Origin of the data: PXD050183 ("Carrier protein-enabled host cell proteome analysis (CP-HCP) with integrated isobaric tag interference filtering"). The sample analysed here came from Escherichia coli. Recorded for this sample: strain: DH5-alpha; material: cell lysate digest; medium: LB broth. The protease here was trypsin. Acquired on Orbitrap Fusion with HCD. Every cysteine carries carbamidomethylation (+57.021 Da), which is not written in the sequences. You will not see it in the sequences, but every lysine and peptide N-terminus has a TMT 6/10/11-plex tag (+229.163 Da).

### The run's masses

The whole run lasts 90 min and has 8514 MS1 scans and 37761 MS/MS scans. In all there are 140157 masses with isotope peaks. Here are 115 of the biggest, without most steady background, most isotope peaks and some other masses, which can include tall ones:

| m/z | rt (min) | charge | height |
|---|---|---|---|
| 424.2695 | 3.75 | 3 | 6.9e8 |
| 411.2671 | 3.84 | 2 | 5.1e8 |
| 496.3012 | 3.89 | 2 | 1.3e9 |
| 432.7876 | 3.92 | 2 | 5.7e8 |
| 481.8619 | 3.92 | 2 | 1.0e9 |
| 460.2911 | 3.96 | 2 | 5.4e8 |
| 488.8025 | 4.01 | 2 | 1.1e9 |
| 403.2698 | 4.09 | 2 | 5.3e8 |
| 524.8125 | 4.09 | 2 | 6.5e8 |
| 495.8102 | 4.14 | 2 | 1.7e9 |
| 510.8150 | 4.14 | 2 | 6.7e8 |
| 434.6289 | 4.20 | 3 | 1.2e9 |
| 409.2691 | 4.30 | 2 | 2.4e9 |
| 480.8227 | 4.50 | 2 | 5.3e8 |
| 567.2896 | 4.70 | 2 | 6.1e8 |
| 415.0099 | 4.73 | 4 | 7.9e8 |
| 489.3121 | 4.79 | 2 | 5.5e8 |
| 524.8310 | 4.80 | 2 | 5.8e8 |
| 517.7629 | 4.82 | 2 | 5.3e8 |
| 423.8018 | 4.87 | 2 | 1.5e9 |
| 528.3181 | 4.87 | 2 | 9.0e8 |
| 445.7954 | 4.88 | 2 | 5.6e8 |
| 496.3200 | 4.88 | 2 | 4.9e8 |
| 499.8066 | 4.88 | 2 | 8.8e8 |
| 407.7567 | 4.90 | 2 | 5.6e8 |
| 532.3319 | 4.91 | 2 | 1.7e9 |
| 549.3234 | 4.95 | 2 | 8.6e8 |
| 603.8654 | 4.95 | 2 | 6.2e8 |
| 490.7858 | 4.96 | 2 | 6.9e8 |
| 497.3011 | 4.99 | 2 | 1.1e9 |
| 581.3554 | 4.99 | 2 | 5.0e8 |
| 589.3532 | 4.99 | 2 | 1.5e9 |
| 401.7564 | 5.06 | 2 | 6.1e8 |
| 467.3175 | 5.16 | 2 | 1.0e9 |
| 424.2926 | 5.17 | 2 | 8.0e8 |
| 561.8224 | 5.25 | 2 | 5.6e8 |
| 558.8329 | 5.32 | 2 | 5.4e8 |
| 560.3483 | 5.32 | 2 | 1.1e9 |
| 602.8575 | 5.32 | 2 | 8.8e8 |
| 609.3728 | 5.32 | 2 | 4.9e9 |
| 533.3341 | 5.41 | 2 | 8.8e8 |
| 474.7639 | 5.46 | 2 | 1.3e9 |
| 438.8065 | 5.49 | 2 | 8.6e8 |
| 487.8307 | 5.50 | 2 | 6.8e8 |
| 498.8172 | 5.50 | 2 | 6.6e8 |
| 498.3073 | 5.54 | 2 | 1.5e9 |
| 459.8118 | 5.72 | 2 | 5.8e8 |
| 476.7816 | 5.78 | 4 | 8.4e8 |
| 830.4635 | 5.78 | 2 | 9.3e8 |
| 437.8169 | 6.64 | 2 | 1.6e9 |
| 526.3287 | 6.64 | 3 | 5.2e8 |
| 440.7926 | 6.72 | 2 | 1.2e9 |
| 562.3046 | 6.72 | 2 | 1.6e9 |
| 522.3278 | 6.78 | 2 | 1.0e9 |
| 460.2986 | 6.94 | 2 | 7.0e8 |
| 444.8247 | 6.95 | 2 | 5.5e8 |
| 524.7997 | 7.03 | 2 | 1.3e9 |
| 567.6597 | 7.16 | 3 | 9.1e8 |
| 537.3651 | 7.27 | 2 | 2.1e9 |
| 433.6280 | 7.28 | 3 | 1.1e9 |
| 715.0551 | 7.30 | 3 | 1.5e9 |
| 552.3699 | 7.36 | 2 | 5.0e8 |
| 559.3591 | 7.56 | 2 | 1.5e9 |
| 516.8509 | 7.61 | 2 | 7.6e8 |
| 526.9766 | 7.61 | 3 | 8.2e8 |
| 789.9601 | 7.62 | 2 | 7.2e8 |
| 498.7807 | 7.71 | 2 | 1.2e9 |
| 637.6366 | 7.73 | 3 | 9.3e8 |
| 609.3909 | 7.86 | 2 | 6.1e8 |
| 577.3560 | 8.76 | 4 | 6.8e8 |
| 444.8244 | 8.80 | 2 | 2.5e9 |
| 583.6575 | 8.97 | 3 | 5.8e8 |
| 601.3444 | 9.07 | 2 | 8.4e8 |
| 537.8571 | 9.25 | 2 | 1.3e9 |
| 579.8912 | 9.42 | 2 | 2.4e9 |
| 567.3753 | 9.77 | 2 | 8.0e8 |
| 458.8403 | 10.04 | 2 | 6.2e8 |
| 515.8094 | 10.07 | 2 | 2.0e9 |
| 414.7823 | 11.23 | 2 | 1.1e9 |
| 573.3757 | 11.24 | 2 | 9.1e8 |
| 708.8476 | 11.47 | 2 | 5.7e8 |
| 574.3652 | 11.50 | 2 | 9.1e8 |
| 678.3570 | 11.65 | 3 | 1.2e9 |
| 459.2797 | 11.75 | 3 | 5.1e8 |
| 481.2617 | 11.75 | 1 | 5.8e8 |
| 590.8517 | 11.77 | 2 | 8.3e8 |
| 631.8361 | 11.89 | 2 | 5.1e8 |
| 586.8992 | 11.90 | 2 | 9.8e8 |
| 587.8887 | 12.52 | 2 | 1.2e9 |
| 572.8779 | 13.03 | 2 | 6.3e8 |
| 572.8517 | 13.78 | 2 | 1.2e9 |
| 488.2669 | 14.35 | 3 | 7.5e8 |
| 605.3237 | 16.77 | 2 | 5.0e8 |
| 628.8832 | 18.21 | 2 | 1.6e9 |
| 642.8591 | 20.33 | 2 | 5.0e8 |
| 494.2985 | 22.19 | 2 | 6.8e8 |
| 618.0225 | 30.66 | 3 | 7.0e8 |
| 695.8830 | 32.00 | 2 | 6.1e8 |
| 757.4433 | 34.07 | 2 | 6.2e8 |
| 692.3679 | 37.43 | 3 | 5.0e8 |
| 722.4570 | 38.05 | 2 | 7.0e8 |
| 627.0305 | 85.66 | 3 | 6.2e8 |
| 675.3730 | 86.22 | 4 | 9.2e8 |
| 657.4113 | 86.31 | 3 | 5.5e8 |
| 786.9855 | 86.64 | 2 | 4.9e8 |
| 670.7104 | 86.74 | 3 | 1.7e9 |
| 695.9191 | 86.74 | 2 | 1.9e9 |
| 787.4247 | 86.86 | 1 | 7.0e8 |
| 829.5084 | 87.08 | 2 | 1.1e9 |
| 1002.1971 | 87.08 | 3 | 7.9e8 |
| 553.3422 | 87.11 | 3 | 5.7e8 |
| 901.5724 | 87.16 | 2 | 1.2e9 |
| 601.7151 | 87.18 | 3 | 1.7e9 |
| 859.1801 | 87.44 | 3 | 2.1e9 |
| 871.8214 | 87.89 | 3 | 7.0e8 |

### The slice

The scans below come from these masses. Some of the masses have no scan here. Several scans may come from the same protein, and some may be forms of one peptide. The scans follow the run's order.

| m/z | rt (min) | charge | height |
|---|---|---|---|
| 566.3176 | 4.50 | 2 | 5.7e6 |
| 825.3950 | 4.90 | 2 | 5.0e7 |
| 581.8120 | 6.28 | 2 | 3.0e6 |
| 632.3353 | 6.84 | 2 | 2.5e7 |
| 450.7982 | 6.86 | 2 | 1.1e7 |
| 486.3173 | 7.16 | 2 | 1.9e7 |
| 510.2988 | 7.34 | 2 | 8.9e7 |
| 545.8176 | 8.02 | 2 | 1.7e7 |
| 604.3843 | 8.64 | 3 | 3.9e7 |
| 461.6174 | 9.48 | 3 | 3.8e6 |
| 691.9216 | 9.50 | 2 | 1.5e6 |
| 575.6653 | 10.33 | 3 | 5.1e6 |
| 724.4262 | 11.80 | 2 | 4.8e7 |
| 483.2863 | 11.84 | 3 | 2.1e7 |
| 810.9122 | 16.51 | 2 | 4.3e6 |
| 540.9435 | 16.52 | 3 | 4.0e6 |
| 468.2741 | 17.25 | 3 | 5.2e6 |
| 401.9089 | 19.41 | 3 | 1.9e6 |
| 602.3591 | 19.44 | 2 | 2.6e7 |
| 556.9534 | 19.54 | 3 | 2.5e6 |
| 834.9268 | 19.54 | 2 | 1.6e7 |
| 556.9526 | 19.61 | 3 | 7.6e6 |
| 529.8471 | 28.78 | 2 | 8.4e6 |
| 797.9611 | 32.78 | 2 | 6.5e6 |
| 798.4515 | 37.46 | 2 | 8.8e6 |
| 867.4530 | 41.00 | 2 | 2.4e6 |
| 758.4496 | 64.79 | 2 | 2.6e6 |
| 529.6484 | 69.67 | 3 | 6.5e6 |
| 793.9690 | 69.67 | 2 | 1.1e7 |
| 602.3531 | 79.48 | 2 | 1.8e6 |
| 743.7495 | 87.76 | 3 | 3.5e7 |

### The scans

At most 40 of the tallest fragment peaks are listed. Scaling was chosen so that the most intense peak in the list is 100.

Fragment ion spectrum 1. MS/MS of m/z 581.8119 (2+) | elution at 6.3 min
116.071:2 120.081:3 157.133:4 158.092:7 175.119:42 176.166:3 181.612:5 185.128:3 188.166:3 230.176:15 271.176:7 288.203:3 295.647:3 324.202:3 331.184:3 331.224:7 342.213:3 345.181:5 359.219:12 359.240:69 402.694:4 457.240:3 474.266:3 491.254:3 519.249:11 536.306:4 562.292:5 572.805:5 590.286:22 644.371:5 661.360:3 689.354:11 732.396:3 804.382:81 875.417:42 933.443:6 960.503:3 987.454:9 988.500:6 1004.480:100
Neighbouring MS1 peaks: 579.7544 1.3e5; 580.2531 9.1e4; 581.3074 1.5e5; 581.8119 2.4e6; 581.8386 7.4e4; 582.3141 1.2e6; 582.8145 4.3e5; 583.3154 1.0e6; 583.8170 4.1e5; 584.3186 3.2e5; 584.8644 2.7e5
Top hit: ECAVDAIR
Assignment confidence: 99%
Alternatives: none
From: KHG/KDPG aldolase (eda, P0A957)
Explained peaks: y1+ at 175.119, y2+ at 288.203, y3+ at 359.240, y4+ at 474.266, y6+ at 644.371, b1+ at 359.219, b2+ at 519.249, b3+ at 590.286, b4+ at 689.354, b5+ at 804.382, b6+ at 875.417, b7+ at 988.500, y1-NH3+ at 158.092, y2-NH3+ at 271.176, y3-NH3+ at 342.213, y4-NH3+ at 457.240, a1+ at 331.224, a2+ at 491.254, a3+ at 562.292, a4+ at 661.360, a7+ at 960.503, prec-H2O++ at 572.805, AI-CO internal at 157.133, AI internal at 185.128

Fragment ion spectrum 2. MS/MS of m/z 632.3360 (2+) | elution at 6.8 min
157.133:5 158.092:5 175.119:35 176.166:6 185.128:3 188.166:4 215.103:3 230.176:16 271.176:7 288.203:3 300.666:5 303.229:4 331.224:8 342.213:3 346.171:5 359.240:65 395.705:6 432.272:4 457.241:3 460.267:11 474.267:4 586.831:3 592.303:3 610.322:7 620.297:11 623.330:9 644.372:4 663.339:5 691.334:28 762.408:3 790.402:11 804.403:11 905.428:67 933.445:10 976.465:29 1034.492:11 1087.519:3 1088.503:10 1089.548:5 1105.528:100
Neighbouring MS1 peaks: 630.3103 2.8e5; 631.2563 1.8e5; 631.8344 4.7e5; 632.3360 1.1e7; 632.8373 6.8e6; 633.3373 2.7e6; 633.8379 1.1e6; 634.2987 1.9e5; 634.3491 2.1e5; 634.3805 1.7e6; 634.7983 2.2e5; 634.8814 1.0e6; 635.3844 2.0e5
Against scan 1, this peptide measures about 101.05 Da heavier. Shared peaks include that scan's y1+, y2+, y3+, y4+ and y6+. Moved by the same mass: scan 1's b1+ to 460.267 (b2+ here), b2+ to 620.297 (b3+ here), b3+ to 691.334 (b4+ here), b4+ to 790.402 (b5+ here), b5+ to 905.428 (b6+ here).
Top hit: TECAVDAIR
Assignment confidence: 99%
Alternatives: none
From: KHG/KDPG aldolase (eda, P0A957)
Explained peaks: y1+ at 175.119, y2+ at 288.203, y3+ at 359.240, y4+ at 474.267, y6+ at 644.372, y7+ at 804.403, y8+ at 933.445, b1+ at 331.224, b2+ at 460.267, b3+ at 620.297, b4+ at 691.334, b5+ at 790.402, b6+ at 905.428, b7+ at 976.465, b8+ at 1089.548, y1-NH3+ at 158.092, y2-NH3+ at 271.176, y3-NH3+ at 342.213, y4-NH3+ at 457.241, a2+ at 432.272, a3+ at 592.303, a4+ at 663.339, a5+ at 762.408, prec-H2O++ at 623.330, AI-CO internal at 157.133, AI internal at 185.128, VD internal at 215.103

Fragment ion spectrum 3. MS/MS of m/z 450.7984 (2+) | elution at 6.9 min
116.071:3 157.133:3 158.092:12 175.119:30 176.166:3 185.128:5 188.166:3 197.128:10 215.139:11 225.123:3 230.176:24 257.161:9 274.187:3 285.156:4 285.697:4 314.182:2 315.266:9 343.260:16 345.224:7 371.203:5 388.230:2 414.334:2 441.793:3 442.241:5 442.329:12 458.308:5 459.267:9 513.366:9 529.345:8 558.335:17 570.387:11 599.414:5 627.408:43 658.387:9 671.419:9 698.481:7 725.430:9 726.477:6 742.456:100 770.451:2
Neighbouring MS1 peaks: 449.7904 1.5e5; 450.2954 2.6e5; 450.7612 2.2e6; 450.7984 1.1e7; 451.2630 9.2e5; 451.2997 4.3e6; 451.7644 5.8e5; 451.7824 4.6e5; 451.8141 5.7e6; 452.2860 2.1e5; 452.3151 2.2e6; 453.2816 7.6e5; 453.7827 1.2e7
Top hit: LVAGGVR
Assignment confidence: 99%
Alternatives: none
From: KHG/KDPG aldolase (eda, P0A957)
Explained peaks: y1+ at 175.119, y2+ at 274.187, y4+ at 388.230, y5+ at 459.267, y6+ at 558.335, b1+ at 343.260, b2+ at 442.329, b3+ at 513.366, b4+ at 570.387, b5+ at 627.408, b6+ at 726.477, y1-NH3+ at 158.092, y2-NH3+ at 257.161, y3-NH3+ at 314.182, y4-NH3+ at 371.203, y5-NH3+ at 442.241, a1+ at 315.266, a2+ at 414.334, a5+ at 599.414, a6+ at 698.481, prec-H2O++ at 441.793, VAGG internal at 285.156

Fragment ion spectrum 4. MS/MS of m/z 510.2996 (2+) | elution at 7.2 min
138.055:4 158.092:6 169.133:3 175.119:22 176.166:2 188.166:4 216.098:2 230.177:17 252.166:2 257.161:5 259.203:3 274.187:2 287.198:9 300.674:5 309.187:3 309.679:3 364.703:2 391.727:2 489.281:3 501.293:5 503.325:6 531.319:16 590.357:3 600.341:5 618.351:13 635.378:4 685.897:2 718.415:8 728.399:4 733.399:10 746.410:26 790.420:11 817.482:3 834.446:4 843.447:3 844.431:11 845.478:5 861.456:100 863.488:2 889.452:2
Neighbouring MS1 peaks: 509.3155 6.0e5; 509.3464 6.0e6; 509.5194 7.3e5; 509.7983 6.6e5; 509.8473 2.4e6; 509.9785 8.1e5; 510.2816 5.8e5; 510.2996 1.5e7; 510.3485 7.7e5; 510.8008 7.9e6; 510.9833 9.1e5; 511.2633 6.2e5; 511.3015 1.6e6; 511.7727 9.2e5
Top hit: GPFSQVR
Assignment confidence: 98%
Alternatives: none
From: KHG/KDPG aldolase (eda, P0A957)
Explained peaks: y1+ at 175.119, y2+ at 274.187, y4+ at 489.281, y6+ at 733.399, b1+ at 287.198, b3+ at 531.319, b4+ at 618.351, b5+ at 746.410, b6+ at 845.478, y1-NH3+ at 158.092, y2-NH3+ at 257.161, y5-H2O++ at 309.679, b4-H2O+ at 600.341, b5-H2O+ at 728.399, a1+ at 259.203, a3+ at 503.325, a4+ at 590.357, a5+ at 718.415, a6+ at 817.482, prec-H2O++ at 501.293

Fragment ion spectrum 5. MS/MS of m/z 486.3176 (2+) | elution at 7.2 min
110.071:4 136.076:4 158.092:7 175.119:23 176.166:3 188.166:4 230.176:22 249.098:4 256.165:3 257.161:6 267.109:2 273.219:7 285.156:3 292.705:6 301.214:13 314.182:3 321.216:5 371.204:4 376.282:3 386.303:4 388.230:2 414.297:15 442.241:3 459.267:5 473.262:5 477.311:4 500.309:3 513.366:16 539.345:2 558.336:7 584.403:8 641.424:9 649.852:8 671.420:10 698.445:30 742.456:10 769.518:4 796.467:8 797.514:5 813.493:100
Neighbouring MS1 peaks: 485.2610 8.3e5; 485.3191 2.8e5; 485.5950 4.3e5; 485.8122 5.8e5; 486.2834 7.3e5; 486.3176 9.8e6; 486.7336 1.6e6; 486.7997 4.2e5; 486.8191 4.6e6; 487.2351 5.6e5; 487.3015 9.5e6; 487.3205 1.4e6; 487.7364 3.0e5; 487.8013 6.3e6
Against scan 3, the neutral mass is about 71.04 Da heavier. The peaks in common include that scan's y1+, y4+, y5+ and y6+. Shifted by that mass: scan 3's b1+ to 414.297 (b2+ here), b2+ to 513.366 (b3+ here), b3+ to 584.403 (b4+ here), b4+ to 641.424 (b5+ here), b5+ to 698.445 (b6+ here).
Top hit: ALVAGGVR
Assignment confidence: 99%
Alternatives: none
From: KHG/KDPG aldolase (eda, P0A957)
Explained peaks: y1+ at 175.119, y4+ at 388.230, y5+ at 459.267, y6+ at 558.336, y7+ at 671.420, b1+ at 301.214, b2+ at 414.297, b3+ at 513.366, b4+ at 584.403, b5+ at 641.424, b6+ at 698.445, b7+ at 797.514, y1-NH3+ at 158.092, y2-NH3+ at 257.161, y3-NH3+ at 314.182, y4-NH3+ at 371.204, y5-NH3+ at 442.241, a1+ at 273.219, a2+ at 386.303, a7+ at 769.518, prec-H2O++ at 477.311, VAGG internal at 285.156

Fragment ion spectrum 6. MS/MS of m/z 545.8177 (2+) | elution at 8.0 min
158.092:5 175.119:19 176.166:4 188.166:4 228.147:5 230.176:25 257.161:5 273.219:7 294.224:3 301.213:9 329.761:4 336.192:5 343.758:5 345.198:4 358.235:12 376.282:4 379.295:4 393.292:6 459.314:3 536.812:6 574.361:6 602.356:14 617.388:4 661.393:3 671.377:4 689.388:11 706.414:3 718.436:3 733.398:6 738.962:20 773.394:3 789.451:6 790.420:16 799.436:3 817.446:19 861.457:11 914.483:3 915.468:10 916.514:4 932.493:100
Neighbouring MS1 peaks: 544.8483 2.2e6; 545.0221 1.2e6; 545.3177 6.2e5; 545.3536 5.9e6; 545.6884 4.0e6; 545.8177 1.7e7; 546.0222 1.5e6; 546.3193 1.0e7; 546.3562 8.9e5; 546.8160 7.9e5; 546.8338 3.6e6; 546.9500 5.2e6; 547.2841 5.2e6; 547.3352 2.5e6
Against scan 4, the neutral mass is about 71.04 Da heavier. Shared peaks include that scan's y1+ and y6+. Shifted by that mass: scan 4's b1+ to 358.235 (b2+ here), b3+ to 602.356 (b4+ here), b4+ to 689.388 (b5+ here), b5+ to 817.446 (b6+ here), b6+ to 916.514 (b7+ here).
Top hit: AGPFSQVR
Assignment confidence: 99%
Alternatives: none
From: KHG/KDPG aldolase (eda, P0A957)
Explained peaks: y1+ at 175.119, y6+ at 733.398, y7+ at 790.420, b1+ at 301.213, b2+ at 358.235, b4+ at 602.356, b5+ at 689.388, b6+ at 817.446, b7+ at 916.514, y1-NH3+ at 158.092, y2-NH3+ at 257.161, y7-NH3+ at 773.394, b5-H2O+ at 671.377, b6-H2O+ at 799.436, a1+ at 273.219, a4+ at 574.361, a5+ at 661.393, a6+ at 789.451, prec-H2O++ at 536.812

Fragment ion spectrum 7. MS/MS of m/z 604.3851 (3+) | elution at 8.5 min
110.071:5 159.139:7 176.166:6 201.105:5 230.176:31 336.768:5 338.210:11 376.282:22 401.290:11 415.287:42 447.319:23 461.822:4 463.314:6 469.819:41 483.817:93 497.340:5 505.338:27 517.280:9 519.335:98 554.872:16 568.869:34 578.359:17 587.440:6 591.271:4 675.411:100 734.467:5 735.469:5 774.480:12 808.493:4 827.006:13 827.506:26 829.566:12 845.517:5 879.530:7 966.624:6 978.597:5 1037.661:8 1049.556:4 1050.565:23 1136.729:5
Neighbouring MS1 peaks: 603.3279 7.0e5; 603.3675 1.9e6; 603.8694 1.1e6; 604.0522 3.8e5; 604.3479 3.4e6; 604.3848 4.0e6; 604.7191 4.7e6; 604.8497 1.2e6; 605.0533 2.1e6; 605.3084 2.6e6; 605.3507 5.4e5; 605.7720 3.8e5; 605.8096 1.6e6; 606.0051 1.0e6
Top hit: KLEHAVPMAK
Assignment confidence: 99%
Alternatives: none
From: KHG/KDPG aldolase (eda, P0A957)
Explained peaks: y1+ at 376.282, y2+ at 447.319, y3+ at 578.359, y4+ at 675.411, y4++ at 338.210, y5+ at 774.480, y6+ at 845.517, b1+ at 587.440, b3+ at 829.566, b3++ at 415.287, b4+ at 966.624, b4++ at 483.817, b5+ at 1037.661, b5++ at 519.335, b6+ at 1136.729, b6++ at 568.869, immonium H at 110.071

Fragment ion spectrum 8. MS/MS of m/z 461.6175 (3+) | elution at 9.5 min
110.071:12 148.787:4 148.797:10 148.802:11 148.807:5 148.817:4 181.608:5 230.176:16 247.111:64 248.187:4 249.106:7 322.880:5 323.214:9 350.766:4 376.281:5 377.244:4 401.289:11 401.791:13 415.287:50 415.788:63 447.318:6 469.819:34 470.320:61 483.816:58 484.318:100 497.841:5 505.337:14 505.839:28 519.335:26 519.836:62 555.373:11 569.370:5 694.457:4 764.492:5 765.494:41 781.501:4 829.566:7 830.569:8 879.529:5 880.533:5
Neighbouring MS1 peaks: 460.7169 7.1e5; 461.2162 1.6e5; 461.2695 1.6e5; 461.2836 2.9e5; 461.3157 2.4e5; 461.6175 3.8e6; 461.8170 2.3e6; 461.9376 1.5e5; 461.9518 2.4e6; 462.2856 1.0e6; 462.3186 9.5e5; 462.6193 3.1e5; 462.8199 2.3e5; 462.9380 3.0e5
Against scan 7, this peptide measures about 428.30 Da lighter. The peaks in common include scan 7's b3+, b3++, b4++ and b5++. Shifted by that mass: that scan's y4+ to 247.111 (y2+ here).
Top hit: KLEHAVPM
Assignment confidence: 95%
Alternatives: none
From: KHG/KDPG aldolase (eda, P0A957)
Explained peaks: y2+ at 247.111, b2++ at 350.766, b3+ at 829.566, b3++ at 415.287, b4++ at 483.816, b5++ at 519.335, immonium H at 110.071

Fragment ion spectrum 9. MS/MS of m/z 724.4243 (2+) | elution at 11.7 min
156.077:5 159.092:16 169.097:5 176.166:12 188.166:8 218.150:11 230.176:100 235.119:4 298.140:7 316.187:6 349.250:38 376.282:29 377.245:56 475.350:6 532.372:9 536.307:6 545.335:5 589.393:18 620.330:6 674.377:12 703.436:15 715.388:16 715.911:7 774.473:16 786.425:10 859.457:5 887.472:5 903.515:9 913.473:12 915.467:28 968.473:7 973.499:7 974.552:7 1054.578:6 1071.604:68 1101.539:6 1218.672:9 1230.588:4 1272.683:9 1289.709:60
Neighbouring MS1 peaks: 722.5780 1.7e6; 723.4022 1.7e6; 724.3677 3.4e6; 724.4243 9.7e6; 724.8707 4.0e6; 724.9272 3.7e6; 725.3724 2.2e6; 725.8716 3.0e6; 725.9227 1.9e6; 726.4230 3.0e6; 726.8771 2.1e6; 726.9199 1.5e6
Top hit: FPAEANGGVK
Assignment confidence: 99%
Alternatives: none
From: KHG/KDPG aldolase (eda, P0A957)
Explained peaks: y1+ at 376.282, y2+ at 475.350, y3+ at 532.372, y4+ at 589.393, y5+ at 703.436, y6+ at 774.473, y7+ at 903.515, y8+ at 974.552, y9+ at 1071.604, y9++ at 536.307, b1+ at 377.245, b3+ at 545.335, b4+ at 674.377, b6+ at 859.457, b8+ at 973.499, y9-NH3+ at 1054.578, a1+ at 349.250, prec-NH3++ at 715.911, PA internal at 169.097, PAE internal at 298.140

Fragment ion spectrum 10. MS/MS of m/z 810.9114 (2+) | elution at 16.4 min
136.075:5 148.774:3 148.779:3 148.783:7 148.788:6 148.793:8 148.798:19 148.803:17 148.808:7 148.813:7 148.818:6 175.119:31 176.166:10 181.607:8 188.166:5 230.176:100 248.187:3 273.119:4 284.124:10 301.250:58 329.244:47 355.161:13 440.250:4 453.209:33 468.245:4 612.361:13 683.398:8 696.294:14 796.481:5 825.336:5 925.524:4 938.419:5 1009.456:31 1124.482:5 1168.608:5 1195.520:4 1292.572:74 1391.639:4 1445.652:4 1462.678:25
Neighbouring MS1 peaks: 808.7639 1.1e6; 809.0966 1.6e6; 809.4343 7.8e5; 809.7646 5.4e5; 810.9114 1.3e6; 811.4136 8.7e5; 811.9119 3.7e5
Top hit: VPADALEAGDYDR
Assignment confidence: 99%
Alternatives: none
From: KHG/KDPG aldolase (eda, P0A957)
Explained peaks: y1+ at 175.119, y3+ at 453.209, y6+ at 696.294, y7+ at 825.336, y8+ at 938.419, y9+ at 1009.456, y10+ at 1124.482, y11+ at 1195.520, y12+ at 1292.572, b4+ at 612.361, b5+ at 683.398, b6+ at 796.481, b7+ at 925.524, b10+ at 1168.608, y2-NH3+ at 273.119, PAD internal at 284.124, PADA internal at 355.161, PADAL internal at 468.245, immonium Y at 136.075

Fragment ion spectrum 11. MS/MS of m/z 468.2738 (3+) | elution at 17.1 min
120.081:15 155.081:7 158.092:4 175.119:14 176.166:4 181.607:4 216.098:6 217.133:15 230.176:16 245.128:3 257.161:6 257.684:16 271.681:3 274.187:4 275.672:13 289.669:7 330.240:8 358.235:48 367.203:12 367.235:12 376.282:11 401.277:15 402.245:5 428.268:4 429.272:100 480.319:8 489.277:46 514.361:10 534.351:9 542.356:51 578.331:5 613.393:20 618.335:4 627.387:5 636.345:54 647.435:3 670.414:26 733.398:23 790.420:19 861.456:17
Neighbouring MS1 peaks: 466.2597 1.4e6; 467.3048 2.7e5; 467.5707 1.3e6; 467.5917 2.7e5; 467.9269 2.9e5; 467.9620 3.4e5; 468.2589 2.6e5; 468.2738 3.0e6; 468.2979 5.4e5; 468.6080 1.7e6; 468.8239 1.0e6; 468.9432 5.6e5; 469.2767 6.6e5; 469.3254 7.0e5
Relative to scan 6, this peptide measures about 312.18 Da heavier. Recurring here: scan 6's y1+, y6+ and y7+. Shifted by that mass: that scan's b1+ to 613.393 (b4+ here), b2+ to 670.414 (b5+ here).
Top hit: QAIAGPFSQVR
Assignment confidence: 99%
Alternatives: none
From: KHG/KDPG aldolase (eda, P0A957)
Explained peaks: y1+ at 175.119, y2+ at 274.187, y3+ at 402.245, y4+ at 489.277, y5+ at 636.345, y6+ at 733.398, y6++ at 367.203, y7+ at 790.420, y8+ at 861.456, b4+ at 613.393, b5+ at 670.414, y1-NH3+ at 158.092, y2-NH3+ at 257.161, y5-H2O+ at 618.335, GP internal at 155.081, SQ internal at 216.098, PF-CO internal at 217.133, PF internal at 245.128, immonium F at 120.081

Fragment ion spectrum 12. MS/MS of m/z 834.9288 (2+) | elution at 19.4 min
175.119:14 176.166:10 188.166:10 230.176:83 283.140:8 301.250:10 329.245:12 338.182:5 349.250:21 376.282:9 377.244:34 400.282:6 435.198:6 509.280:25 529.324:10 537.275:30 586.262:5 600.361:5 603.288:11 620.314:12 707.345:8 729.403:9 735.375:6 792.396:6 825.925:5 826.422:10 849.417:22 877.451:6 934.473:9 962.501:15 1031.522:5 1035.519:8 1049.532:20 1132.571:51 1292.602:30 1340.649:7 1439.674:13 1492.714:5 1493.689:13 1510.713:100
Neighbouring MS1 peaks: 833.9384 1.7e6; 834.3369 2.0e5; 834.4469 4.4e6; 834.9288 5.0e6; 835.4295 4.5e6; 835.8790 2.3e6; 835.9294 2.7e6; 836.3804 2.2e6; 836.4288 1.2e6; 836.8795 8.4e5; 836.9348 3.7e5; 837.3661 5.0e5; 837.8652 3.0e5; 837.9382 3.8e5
Top hit: FCPTGGISPANYR
Assignment confidence: 99%
Alternatives: none
From: KHG/KDPG aldolase (eda, P0A957)
Explained peaks: y1+ at 175.119, y2+ at 338.182, y5+ at 620.314, y6+ at 707.345, y8+ at 877.451, y9+ at 934.473, y10+ at 1035.519, y11+ at 1132.571, y12+ at 1292.602, b4+ at 735.375, b5+ at 792.396, b6+ at 849.417, b7+ at 962.501, b8+ at 1049.532, y3-NH3+ at 435.198, y5-NH3+ at 603.288, b8-H2O+ at 1031.522, PAN internal at 283.140

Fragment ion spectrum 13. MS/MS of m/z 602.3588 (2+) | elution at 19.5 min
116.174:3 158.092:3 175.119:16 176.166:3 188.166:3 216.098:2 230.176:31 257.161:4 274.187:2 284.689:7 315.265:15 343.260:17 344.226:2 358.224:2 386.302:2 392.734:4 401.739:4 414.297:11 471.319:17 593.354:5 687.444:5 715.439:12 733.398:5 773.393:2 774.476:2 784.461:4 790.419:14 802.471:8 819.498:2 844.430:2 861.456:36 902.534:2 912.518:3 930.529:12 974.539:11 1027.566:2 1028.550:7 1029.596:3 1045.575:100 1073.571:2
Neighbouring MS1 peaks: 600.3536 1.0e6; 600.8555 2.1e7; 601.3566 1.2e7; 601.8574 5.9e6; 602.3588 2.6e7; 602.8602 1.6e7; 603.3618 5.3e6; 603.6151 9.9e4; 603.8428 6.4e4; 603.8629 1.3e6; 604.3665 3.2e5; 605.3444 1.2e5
Against scan 6, this peptide measures about 113.08 Da heavier. Shared peaks include that scan's y1+, y6+ and y7+. Moved by the same mass: scan 6's b1+ to 414.297 (b2+ here), b2+ to 471.319 (b3+ here), b4+ to 715.439 (b5+ here), b5+ to 802.471 (b6+ here), b6+ to 930.529 (b7+ here).
Top hit: IAGPFSQVR
Assignment confidence: 99%
Alternatives: none
From: KHG/KDPG aldolase (eda, P0A957)
Explained peaks: y1+ at 175.119, y2+ at 274.187, y6+ at 733.398, y7+ at 790.419, y8+ at 861.456, b1+ at 343.260, b2+ at 414.297, b3+ at 471.319, b5+ at 715.439, b6+ at 802.471, b7+ at 930.529, b8+ at 1029.596, y1-NH3+ at 158.092, y2-NH3+ at 257.161, y7-NH3+ at 773.393, y8-NH3+ at 844.430, b6-H2O+ at 784.461, b7-H2O+ at 912.518, a1+ at 315.265, a2+ at 386.302, a5+ at 687.444, a6+ at 774.476, a7+ at 902.534, prec-H2O++ at 593.354, SQ internal at 216.098

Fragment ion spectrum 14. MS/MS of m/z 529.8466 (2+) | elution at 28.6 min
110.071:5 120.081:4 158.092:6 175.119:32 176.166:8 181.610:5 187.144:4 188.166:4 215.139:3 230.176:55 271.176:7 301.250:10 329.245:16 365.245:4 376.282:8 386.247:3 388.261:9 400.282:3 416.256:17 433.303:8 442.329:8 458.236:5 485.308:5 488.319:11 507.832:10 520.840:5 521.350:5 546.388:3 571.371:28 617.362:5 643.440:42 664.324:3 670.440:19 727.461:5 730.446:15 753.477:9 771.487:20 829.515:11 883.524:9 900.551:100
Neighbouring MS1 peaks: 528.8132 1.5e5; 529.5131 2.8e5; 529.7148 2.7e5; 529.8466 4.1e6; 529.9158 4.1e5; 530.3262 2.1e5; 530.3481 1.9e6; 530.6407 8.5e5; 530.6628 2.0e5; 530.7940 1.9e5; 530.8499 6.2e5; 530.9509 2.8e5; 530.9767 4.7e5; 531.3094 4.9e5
Top hit: VLEVTLR
Assignment confidence: 99%
Alternatives: none
From: KHG/KDPG aldolase (eda, P0A957)
Explained peaks: y1+ at 175.119, y4+ at 488.319, y5+ at 617.362, y6+ at 730.446, b1+ at 329.245, b2+ at 442.329, b3+ at 571.371, b4+ at 670.440, b5+ at 771.487, y1-NH3+ at 158.092, y2-NH3+ at 271.176, b5-H2O+ at 753.477, a1+ at 301.250, prec-H2O++ at 520.840

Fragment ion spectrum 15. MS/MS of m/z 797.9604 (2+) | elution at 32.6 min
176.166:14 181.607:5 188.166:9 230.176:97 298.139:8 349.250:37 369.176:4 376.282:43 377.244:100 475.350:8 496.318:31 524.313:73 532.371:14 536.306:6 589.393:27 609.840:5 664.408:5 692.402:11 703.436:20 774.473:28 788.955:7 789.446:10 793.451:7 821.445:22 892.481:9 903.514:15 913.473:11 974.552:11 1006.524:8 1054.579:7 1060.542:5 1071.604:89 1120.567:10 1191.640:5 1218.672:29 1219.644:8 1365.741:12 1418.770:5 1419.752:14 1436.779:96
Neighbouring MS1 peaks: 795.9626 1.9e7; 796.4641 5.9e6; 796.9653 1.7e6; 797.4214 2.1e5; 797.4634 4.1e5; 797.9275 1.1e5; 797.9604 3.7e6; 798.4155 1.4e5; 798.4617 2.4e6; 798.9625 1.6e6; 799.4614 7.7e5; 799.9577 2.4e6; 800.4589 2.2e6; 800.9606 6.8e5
Against scan 9, this peptide measures about 147.07 Da heavier. The peaks in common include that scan's y3+, y4+, y5+, y6+, y7+, y8+, y9+ and y9++. Moved by the same mass: that scan's b3+ to 692.402 (b4+ here), b4+ to 821.445 (b5+ here), b6+ to 1006.524 (b7+ here), b8+ to 1120.567 (b9+ here).
Top hit: FFPAEANGGVK
Assignment confidence: 99%
Alternatives: none
From: KHG/KDPG aldolase (eda, P0A957)
Explained peaks: y1+ at 376.282, y2+ at 475.350, y3+ at 532.371, y4+ at 589.393, y5+ at 703.436, y6+ at 774.473, y7+ at 903.514, y8+ at 974.552, y9+ at 1071.604, y9++ at 536.306, y10+ at 1218.672, y10++ at 609.840, b1+ at 377.244, b2+ at 524.313, b4+ at 692.402, b5+ at 821.445, b6+ at 892.481, b7+ at 1006.524, b9+ at 1120.567, b10+ at 1219.644, y9-NH3+ at 1054.579, a1+ at 349.250, a2+ at 496.318, a4+ at 664.408, a5+ at 793.451, a10+ at 1191.640, prec-H2O++ at 788.955, prec-NH3++ at 789.446, PAE internal at 298.139, PAEA internal at 369.176

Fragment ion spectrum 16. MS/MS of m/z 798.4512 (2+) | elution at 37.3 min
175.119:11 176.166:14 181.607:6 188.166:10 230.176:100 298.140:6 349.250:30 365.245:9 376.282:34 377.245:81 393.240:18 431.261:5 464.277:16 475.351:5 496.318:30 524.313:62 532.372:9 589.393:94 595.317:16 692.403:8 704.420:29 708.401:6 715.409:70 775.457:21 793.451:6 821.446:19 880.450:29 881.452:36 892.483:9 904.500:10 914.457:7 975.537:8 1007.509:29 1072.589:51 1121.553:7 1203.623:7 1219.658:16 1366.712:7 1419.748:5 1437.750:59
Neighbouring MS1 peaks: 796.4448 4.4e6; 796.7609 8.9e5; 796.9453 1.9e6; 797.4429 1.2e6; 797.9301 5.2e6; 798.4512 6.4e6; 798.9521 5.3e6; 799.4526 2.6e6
Compared with scan 15, the neutral mass is about 0.98 Da heavier. Shared peaks include scan 15's b2+, b4+, b5+, b6+, y1+, y2+, y3+ and y4+. Moved by the same mass: scan 15's b7+ to 1007.509, b9+ to 1121.553, y5+ to 704.420, y6+ to 775.457, y7+ to 904.500.
Top hit: FFPAEAN[Deamidated]GGVK
Assignment confidence: 99%
Alternatives: none
From: KHG/KDPG aldolase (eda, P0A957)
Explained peaks: y1+ at 376.282, y2+ at 475.351, y3+ at 532.372, y4+ at 589.393, y5+ at 704.420, y6+ at 775.457, y7+ at 904.500, y8+ at 975.537, y9+ at 1072.589, y10+ at 1219.658, b1+ at 377.245, b2+ at 524.313, b4+ at 692.403, b5+ at 821.446, b6+ at 892.483, b7+ at 1007.509, b9+ at 1121.553, a1+ at 349.250, a2+ at 496.318, a5+ at 793.451, PAE internal at 298.140

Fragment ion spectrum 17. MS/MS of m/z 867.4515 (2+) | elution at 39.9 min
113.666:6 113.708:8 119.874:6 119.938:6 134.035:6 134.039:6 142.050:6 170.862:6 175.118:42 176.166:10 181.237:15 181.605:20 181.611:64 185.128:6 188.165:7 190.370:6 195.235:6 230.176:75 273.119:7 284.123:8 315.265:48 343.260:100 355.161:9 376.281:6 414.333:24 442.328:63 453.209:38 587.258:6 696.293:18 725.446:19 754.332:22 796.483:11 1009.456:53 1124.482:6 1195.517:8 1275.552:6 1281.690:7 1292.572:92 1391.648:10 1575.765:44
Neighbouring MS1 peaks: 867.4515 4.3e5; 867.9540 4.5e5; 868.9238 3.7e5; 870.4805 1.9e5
Relative to scan 10, this peptide measures about 113.08 Da heavier. Shared peaks include that scan's y1+, y3+, y6+, y9+, y10+, y11+ and y12+. Shifted by that mass: scan 10's b4+ to 725.446 (b5+ here), b5+ to 796.483 (b6+ here), b10+ to 1281.690 (b11+ here).
Top hit: LVPADALEAGDYDR
Assignment confidence: 99%
Alternatives: none
From: KHG/KDPG aldolase (eda, P0A957)
Explained peaks: y1+ at 175.118, y3+ at 453.209, y6+ at 696.293, y9+ at 1009.456, y10+ at 1124.482, y11+ at 1195.517, y12+ at 1292.572, y13+ at 1391.648, b1+ at 343.260, b2+ at 442.328, b5+ at 725.446, b6+ at 796.483, b11+ at 1281.690, y2-NH3+ at 273.119, y12-NH3+ at 1275.552, a1+ at 315.265, a2+ at 414.333, AL internal at 185.128, PAD internal at 284.123, PADA internal at 355.161

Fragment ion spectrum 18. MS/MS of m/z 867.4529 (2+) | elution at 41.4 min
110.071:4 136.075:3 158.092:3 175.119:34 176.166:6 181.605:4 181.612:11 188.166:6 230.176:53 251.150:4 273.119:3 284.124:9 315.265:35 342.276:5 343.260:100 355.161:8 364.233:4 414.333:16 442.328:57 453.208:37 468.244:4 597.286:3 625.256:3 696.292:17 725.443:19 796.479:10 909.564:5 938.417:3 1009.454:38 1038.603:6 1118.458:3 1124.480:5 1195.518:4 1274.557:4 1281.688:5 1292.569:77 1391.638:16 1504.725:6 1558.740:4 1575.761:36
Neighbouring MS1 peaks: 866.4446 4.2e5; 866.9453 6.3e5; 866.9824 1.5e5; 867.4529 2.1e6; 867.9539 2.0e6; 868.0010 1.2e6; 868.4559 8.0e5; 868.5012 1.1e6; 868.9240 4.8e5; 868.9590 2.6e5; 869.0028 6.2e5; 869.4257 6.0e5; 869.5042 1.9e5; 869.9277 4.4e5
The same precursor as scan 17, but 2 min later. The peaks in common include that scan's y1+, y3+, y6+, y9+, y10+, y11+, y12+ and y13+.
Top hit: LVPADALEAGDYDR
Assignment confidence: 99%
Alternatives: none
From: KHG/KDPG aldolase (eda, P0A957)
Explained peaks: y1+ at 175.119, y3+ at 453.208, y5+ at 625.256, y6+ at 696.292, y8+ at 938.417, y9+ at 1009.454, y10+ at 1124.480, y11+ at 1195.518, y12+ at 1292.569, y13+ at 1391.638, b2+ at 442.328, b5+ at 725.443, b6+ at 796.479, b7+ at 909.564, b8+ at 1038.603, b11+ at 1281.688, y1-NH3+ at 158.092, y2-NH3+ at 273.119, y12-H2O+ at 1274.557, PAD internal at 284.124, PADA internal at 355.161, PADAL internal at 468.244, PADALE internal at 597.286, immonium Y at 136.075

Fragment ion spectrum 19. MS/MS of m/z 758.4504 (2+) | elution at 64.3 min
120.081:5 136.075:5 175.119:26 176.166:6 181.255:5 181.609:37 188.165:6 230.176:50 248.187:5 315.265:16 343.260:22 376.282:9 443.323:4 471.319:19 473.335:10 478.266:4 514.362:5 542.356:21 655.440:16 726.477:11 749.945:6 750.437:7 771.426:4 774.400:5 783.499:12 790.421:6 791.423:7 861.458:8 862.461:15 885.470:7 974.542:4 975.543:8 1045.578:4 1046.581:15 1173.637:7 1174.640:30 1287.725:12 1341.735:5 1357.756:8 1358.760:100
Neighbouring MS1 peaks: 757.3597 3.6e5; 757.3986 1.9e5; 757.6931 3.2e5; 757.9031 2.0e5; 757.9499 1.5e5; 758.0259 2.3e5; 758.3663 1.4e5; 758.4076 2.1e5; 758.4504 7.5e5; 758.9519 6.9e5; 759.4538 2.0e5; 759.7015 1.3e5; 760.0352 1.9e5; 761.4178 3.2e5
Relative to scan 11, this peptide measures about 113.09 Da heavier. Shared peaks include scan 11's y1+, y7+ and y8+. Shifted by that mass: scan 11's b4+ to 726.477 (b5+ here), b5+ to 783.499 (b6+ here).
Top hit: LQAIAGPFSQVR
Assignment confidence: 99%
Alternatives: none
From: KHG/KDPG aldolase (eda, P0A957)
Explained peaks: y1+ at 175.119, y7+ at 790.421, y8+ at 861.458, y9+ at 974.542, y10+ at 1045.578, y11+ at 1173.637, b1+ at 343.260, b2+ at 471.319, b3+ at 542.356, b4+ at 655.440, b5+ at 726.477, b6+ at 783.499, a1+ at 315.265, a2+ at 443.323, a3+ at 514.362, prec-NH3++ at 749.945, immonium F at 120.081

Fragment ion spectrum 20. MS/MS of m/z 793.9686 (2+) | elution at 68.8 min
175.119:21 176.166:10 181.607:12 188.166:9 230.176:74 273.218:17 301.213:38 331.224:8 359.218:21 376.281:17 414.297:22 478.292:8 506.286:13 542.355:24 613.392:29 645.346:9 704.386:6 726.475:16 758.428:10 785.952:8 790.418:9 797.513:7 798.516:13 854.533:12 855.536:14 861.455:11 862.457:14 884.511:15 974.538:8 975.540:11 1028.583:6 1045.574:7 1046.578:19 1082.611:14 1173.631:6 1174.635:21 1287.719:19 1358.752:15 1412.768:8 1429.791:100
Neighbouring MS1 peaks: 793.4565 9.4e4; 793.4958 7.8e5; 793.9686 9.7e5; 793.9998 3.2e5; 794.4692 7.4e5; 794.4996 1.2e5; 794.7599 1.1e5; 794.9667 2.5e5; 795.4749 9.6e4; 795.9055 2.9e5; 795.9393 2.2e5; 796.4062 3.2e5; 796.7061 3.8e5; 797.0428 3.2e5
Relative to scan 19, the neutral mass is about 71.04 Da heavier. Shared peaks include scan 19's y1+, y7+, y8+, y9+, y10+ and y11+. Shifted by that mass: scan 19's b1+ to 414.297 (b2+ here), b2+ to 542.355 (b3+ here), b3+ to 613.392 (b4+ here), b4+ to 726.475 (b5+ here), b5+ to 797.513 (b6+ here).
Top hit: ALQAIAGPFSQVR
Assignment confidence: 99%
Alternatives: none
From: KHG/KDPG aldolase (eda, P0A957)
Explained peaks: y1+ at 175.119, y7+ at 790.418, y8+ at 861.455, y9+ at 974.538, y10+ at 1045.574, y11+ at 1173.631, b1+ at 301.213, b2+ at 414.297, b3+ at 542.355, b4+ at 613.392, b5+ at 726.475, b6+ at 797.513, b7+ at 854.533

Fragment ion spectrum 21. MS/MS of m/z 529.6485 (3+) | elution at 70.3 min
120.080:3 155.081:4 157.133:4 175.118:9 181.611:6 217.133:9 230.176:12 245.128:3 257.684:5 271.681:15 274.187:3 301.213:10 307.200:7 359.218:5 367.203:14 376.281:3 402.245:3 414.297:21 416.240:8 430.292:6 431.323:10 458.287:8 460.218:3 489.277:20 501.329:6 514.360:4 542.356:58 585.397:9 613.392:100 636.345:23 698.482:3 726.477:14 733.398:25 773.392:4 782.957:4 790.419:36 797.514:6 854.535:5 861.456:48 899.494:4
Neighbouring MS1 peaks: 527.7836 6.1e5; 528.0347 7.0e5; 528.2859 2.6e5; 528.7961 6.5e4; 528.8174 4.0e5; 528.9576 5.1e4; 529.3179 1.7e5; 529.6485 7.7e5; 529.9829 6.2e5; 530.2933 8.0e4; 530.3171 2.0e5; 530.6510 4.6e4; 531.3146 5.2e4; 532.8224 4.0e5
Same neutral mass as scan 20, at another charge, but 2 min later. The peaks in common include scan 20's b4+, b5+, b6+, b7+, y1+, y7+ and y8+.
Top hit: ALQAIAGPFSQVR
Assignment confidence: 99%
Alternatives: none
From: KHG/KDPG aldolase (eda, P0A957)
Explained peaks: y1+ at 175.118, y2+ at 274.187, y3+ at 402.245, y4+ at 489.277, y5+ at 636.345, y6+ at 733.398, y6++ at 367.203, y7+ at 790.419, y8+ at 861.456, b4+ at 613.392, b5+ at 726.477, b6+ at 797.514, b7+ at 854.535, y7-NH3+ at 773.392, GP internal at 155.081, PF-CO internal at 217.133, PF internal at 245.128, PFSQ internal at 460.218, immonium F at 120.080

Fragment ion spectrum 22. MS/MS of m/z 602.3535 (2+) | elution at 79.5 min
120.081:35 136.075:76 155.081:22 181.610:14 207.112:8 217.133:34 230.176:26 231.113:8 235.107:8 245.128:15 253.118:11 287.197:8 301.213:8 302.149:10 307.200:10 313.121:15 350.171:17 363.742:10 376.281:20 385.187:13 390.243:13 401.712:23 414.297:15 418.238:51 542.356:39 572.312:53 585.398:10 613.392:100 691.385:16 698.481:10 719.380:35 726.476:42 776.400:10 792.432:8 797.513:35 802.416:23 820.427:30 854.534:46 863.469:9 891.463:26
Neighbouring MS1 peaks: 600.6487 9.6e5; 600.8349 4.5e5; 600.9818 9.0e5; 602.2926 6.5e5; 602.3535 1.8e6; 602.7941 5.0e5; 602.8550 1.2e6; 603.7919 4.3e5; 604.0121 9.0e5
Relative to scan 20, the neutral mass is about 383.23 Da lighter. Recurring here: scan 20's b1+, b2+, b3+, b4+, b5+, b6+ and b7+.
Top hit: ALQAIAGPFS
Assignment confidence: 99%
Alternatives: none
From: KHG/KDPG aldolase (eda, P0A957)
Explained peaks: y2+ at 253.118, y3+ at 350.171, b1+ at 301.213, b2+ at 414.297, b3+ at 542.356, b4+ at 613.392, b5+ at 726.476, b6+ at 797.513, b7+ at 854.534, y2-H2O+ at 235.107, a4+ at 585.398, a5+ at 698.481, GPF internal at 302.149, immonium F at 120.081

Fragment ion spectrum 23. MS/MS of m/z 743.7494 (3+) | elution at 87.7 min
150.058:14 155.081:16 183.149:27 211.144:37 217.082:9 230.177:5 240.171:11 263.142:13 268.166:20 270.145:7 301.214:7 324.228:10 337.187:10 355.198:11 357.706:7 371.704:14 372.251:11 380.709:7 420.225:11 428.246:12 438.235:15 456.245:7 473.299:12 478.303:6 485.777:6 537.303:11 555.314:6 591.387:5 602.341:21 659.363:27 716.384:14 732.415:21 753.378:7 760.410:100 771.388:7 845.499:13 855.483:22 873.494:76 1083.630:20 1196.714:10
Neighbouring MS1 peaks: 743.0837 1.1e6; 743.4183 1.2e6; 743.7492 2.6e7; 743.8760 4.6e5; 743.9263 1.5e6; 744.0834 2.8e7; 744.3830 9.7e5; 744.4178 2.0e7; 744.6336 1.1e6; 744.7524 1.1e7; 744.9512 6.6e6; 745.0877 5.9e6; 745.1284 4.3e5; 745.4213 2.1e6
Top hit: AATEGTIPLIPGISTVSELM
Assignment confidence: 99%
Alternatives: none
From: KHG/KDPG aldolase (eda, P0A957)
Explained peaks: y1+ at 150.058, y2+ at 263.142, b1+ at 301.214, b2+ at 372.251, b3+ at 473.299, b4+ at 602.341, b5+ at 659.363, b6+ at 760.410, b7+ at 873.494, b9+ at 1083.630, b10+ at 1196.714, b7-H2O+ at 855.483, a6+ at 732.415, a7+ at 845.499, PG internal at 155.081, IP-CO internal at 183.149, IP internal at 211.144, SE internal at 217.082, IPG internal at 268.166, IPL internal at 324.228, PGIS internal at 355.198, PGIST internal at 456.245, PLIPG internal at 478.303, PGISTV internal at 555.314, PLIPGI internal at 591.387

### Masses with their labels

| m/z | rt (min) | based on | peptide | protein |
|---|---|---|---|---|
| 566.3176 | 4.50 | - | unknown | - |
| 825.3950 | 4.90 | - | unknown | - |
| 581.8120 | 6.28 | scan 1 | ECAVDAIR | eda |
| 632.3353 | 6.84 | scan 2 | TECAVDAIR | eda |
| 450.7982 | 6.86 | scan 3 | LVAGGVR | eda |
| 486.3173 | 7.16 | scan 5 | ALVAGGVR | eda |
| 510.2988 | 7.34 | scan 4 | GPFSQVR | eda |
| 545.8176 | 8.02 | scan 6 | AGPFSQVR | eda |
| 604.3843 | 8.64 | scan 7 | KLEHAVPMAK | eda |
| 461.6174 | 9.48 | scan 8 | KLEHAVPM | eda |
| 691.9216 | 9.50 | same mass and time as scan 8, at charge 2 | KLEHAVPM | eda |
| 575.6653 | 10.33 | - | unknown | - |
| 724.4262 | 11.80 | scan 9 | FPAEANGGVK | eda |
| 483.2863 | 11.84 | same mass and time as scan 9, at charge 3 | FPAEANGGVK | eda |
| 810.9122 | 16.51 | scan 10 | VPADALEAGDYDR | eda |
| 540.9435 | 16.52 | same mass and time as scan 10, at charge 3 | VPADALEAGDYDR | eda |
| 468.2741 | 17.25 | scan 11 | QAIAGPFSQVR | eda |
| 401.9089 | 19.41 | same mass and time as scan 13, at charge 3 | IAGPFSQVR | eda |
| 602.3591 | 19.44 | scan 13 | IAGPFSQVR | eda |
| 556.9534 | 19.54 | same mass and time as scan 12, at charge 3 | FCPTGGISPANYR | eda |
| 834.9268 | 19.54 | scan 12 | FCPTGGISPANYR | eda |
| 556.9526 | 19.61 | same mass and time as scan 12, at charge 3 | FCPTGGISPANYR | eda |
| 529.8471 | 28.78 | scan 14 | VLEVTLR | eda |
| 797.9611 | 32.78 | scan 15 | FFPAEANGGVK | eda |
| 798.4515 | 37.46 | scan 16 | FFPAEAN[Deamidated]GGVK | eda |
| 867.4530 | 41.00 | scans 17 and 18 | LVPADALEAGDYDR | eda |
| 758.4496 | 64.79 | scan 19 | LQAIAGPFSQVR | eda |
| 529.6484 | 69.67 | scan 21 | ALQAIAGPFSQVR | eda |
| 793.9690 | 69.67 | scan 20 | ALQAIAGPFSQVR | eda |
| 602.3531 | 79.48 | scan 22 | ALQAIAGPFS | eda |
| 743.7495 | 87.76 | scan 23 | AATEGTIPLIPGISTVSELM | eda |

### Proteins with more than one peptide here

- Scans 1, 2, 3, 4, 5, 6, 7, 8, 9, 10, 11, 12, 13, 14, 15, 16, 17, 18, 19, 20, 21, 22 and 23: 20 peptides of KHG/KDPG aldolase (eda, P0A957). These scans cover residues 25-58, 103-122, 134-170 and 186-199 of its 213 residues.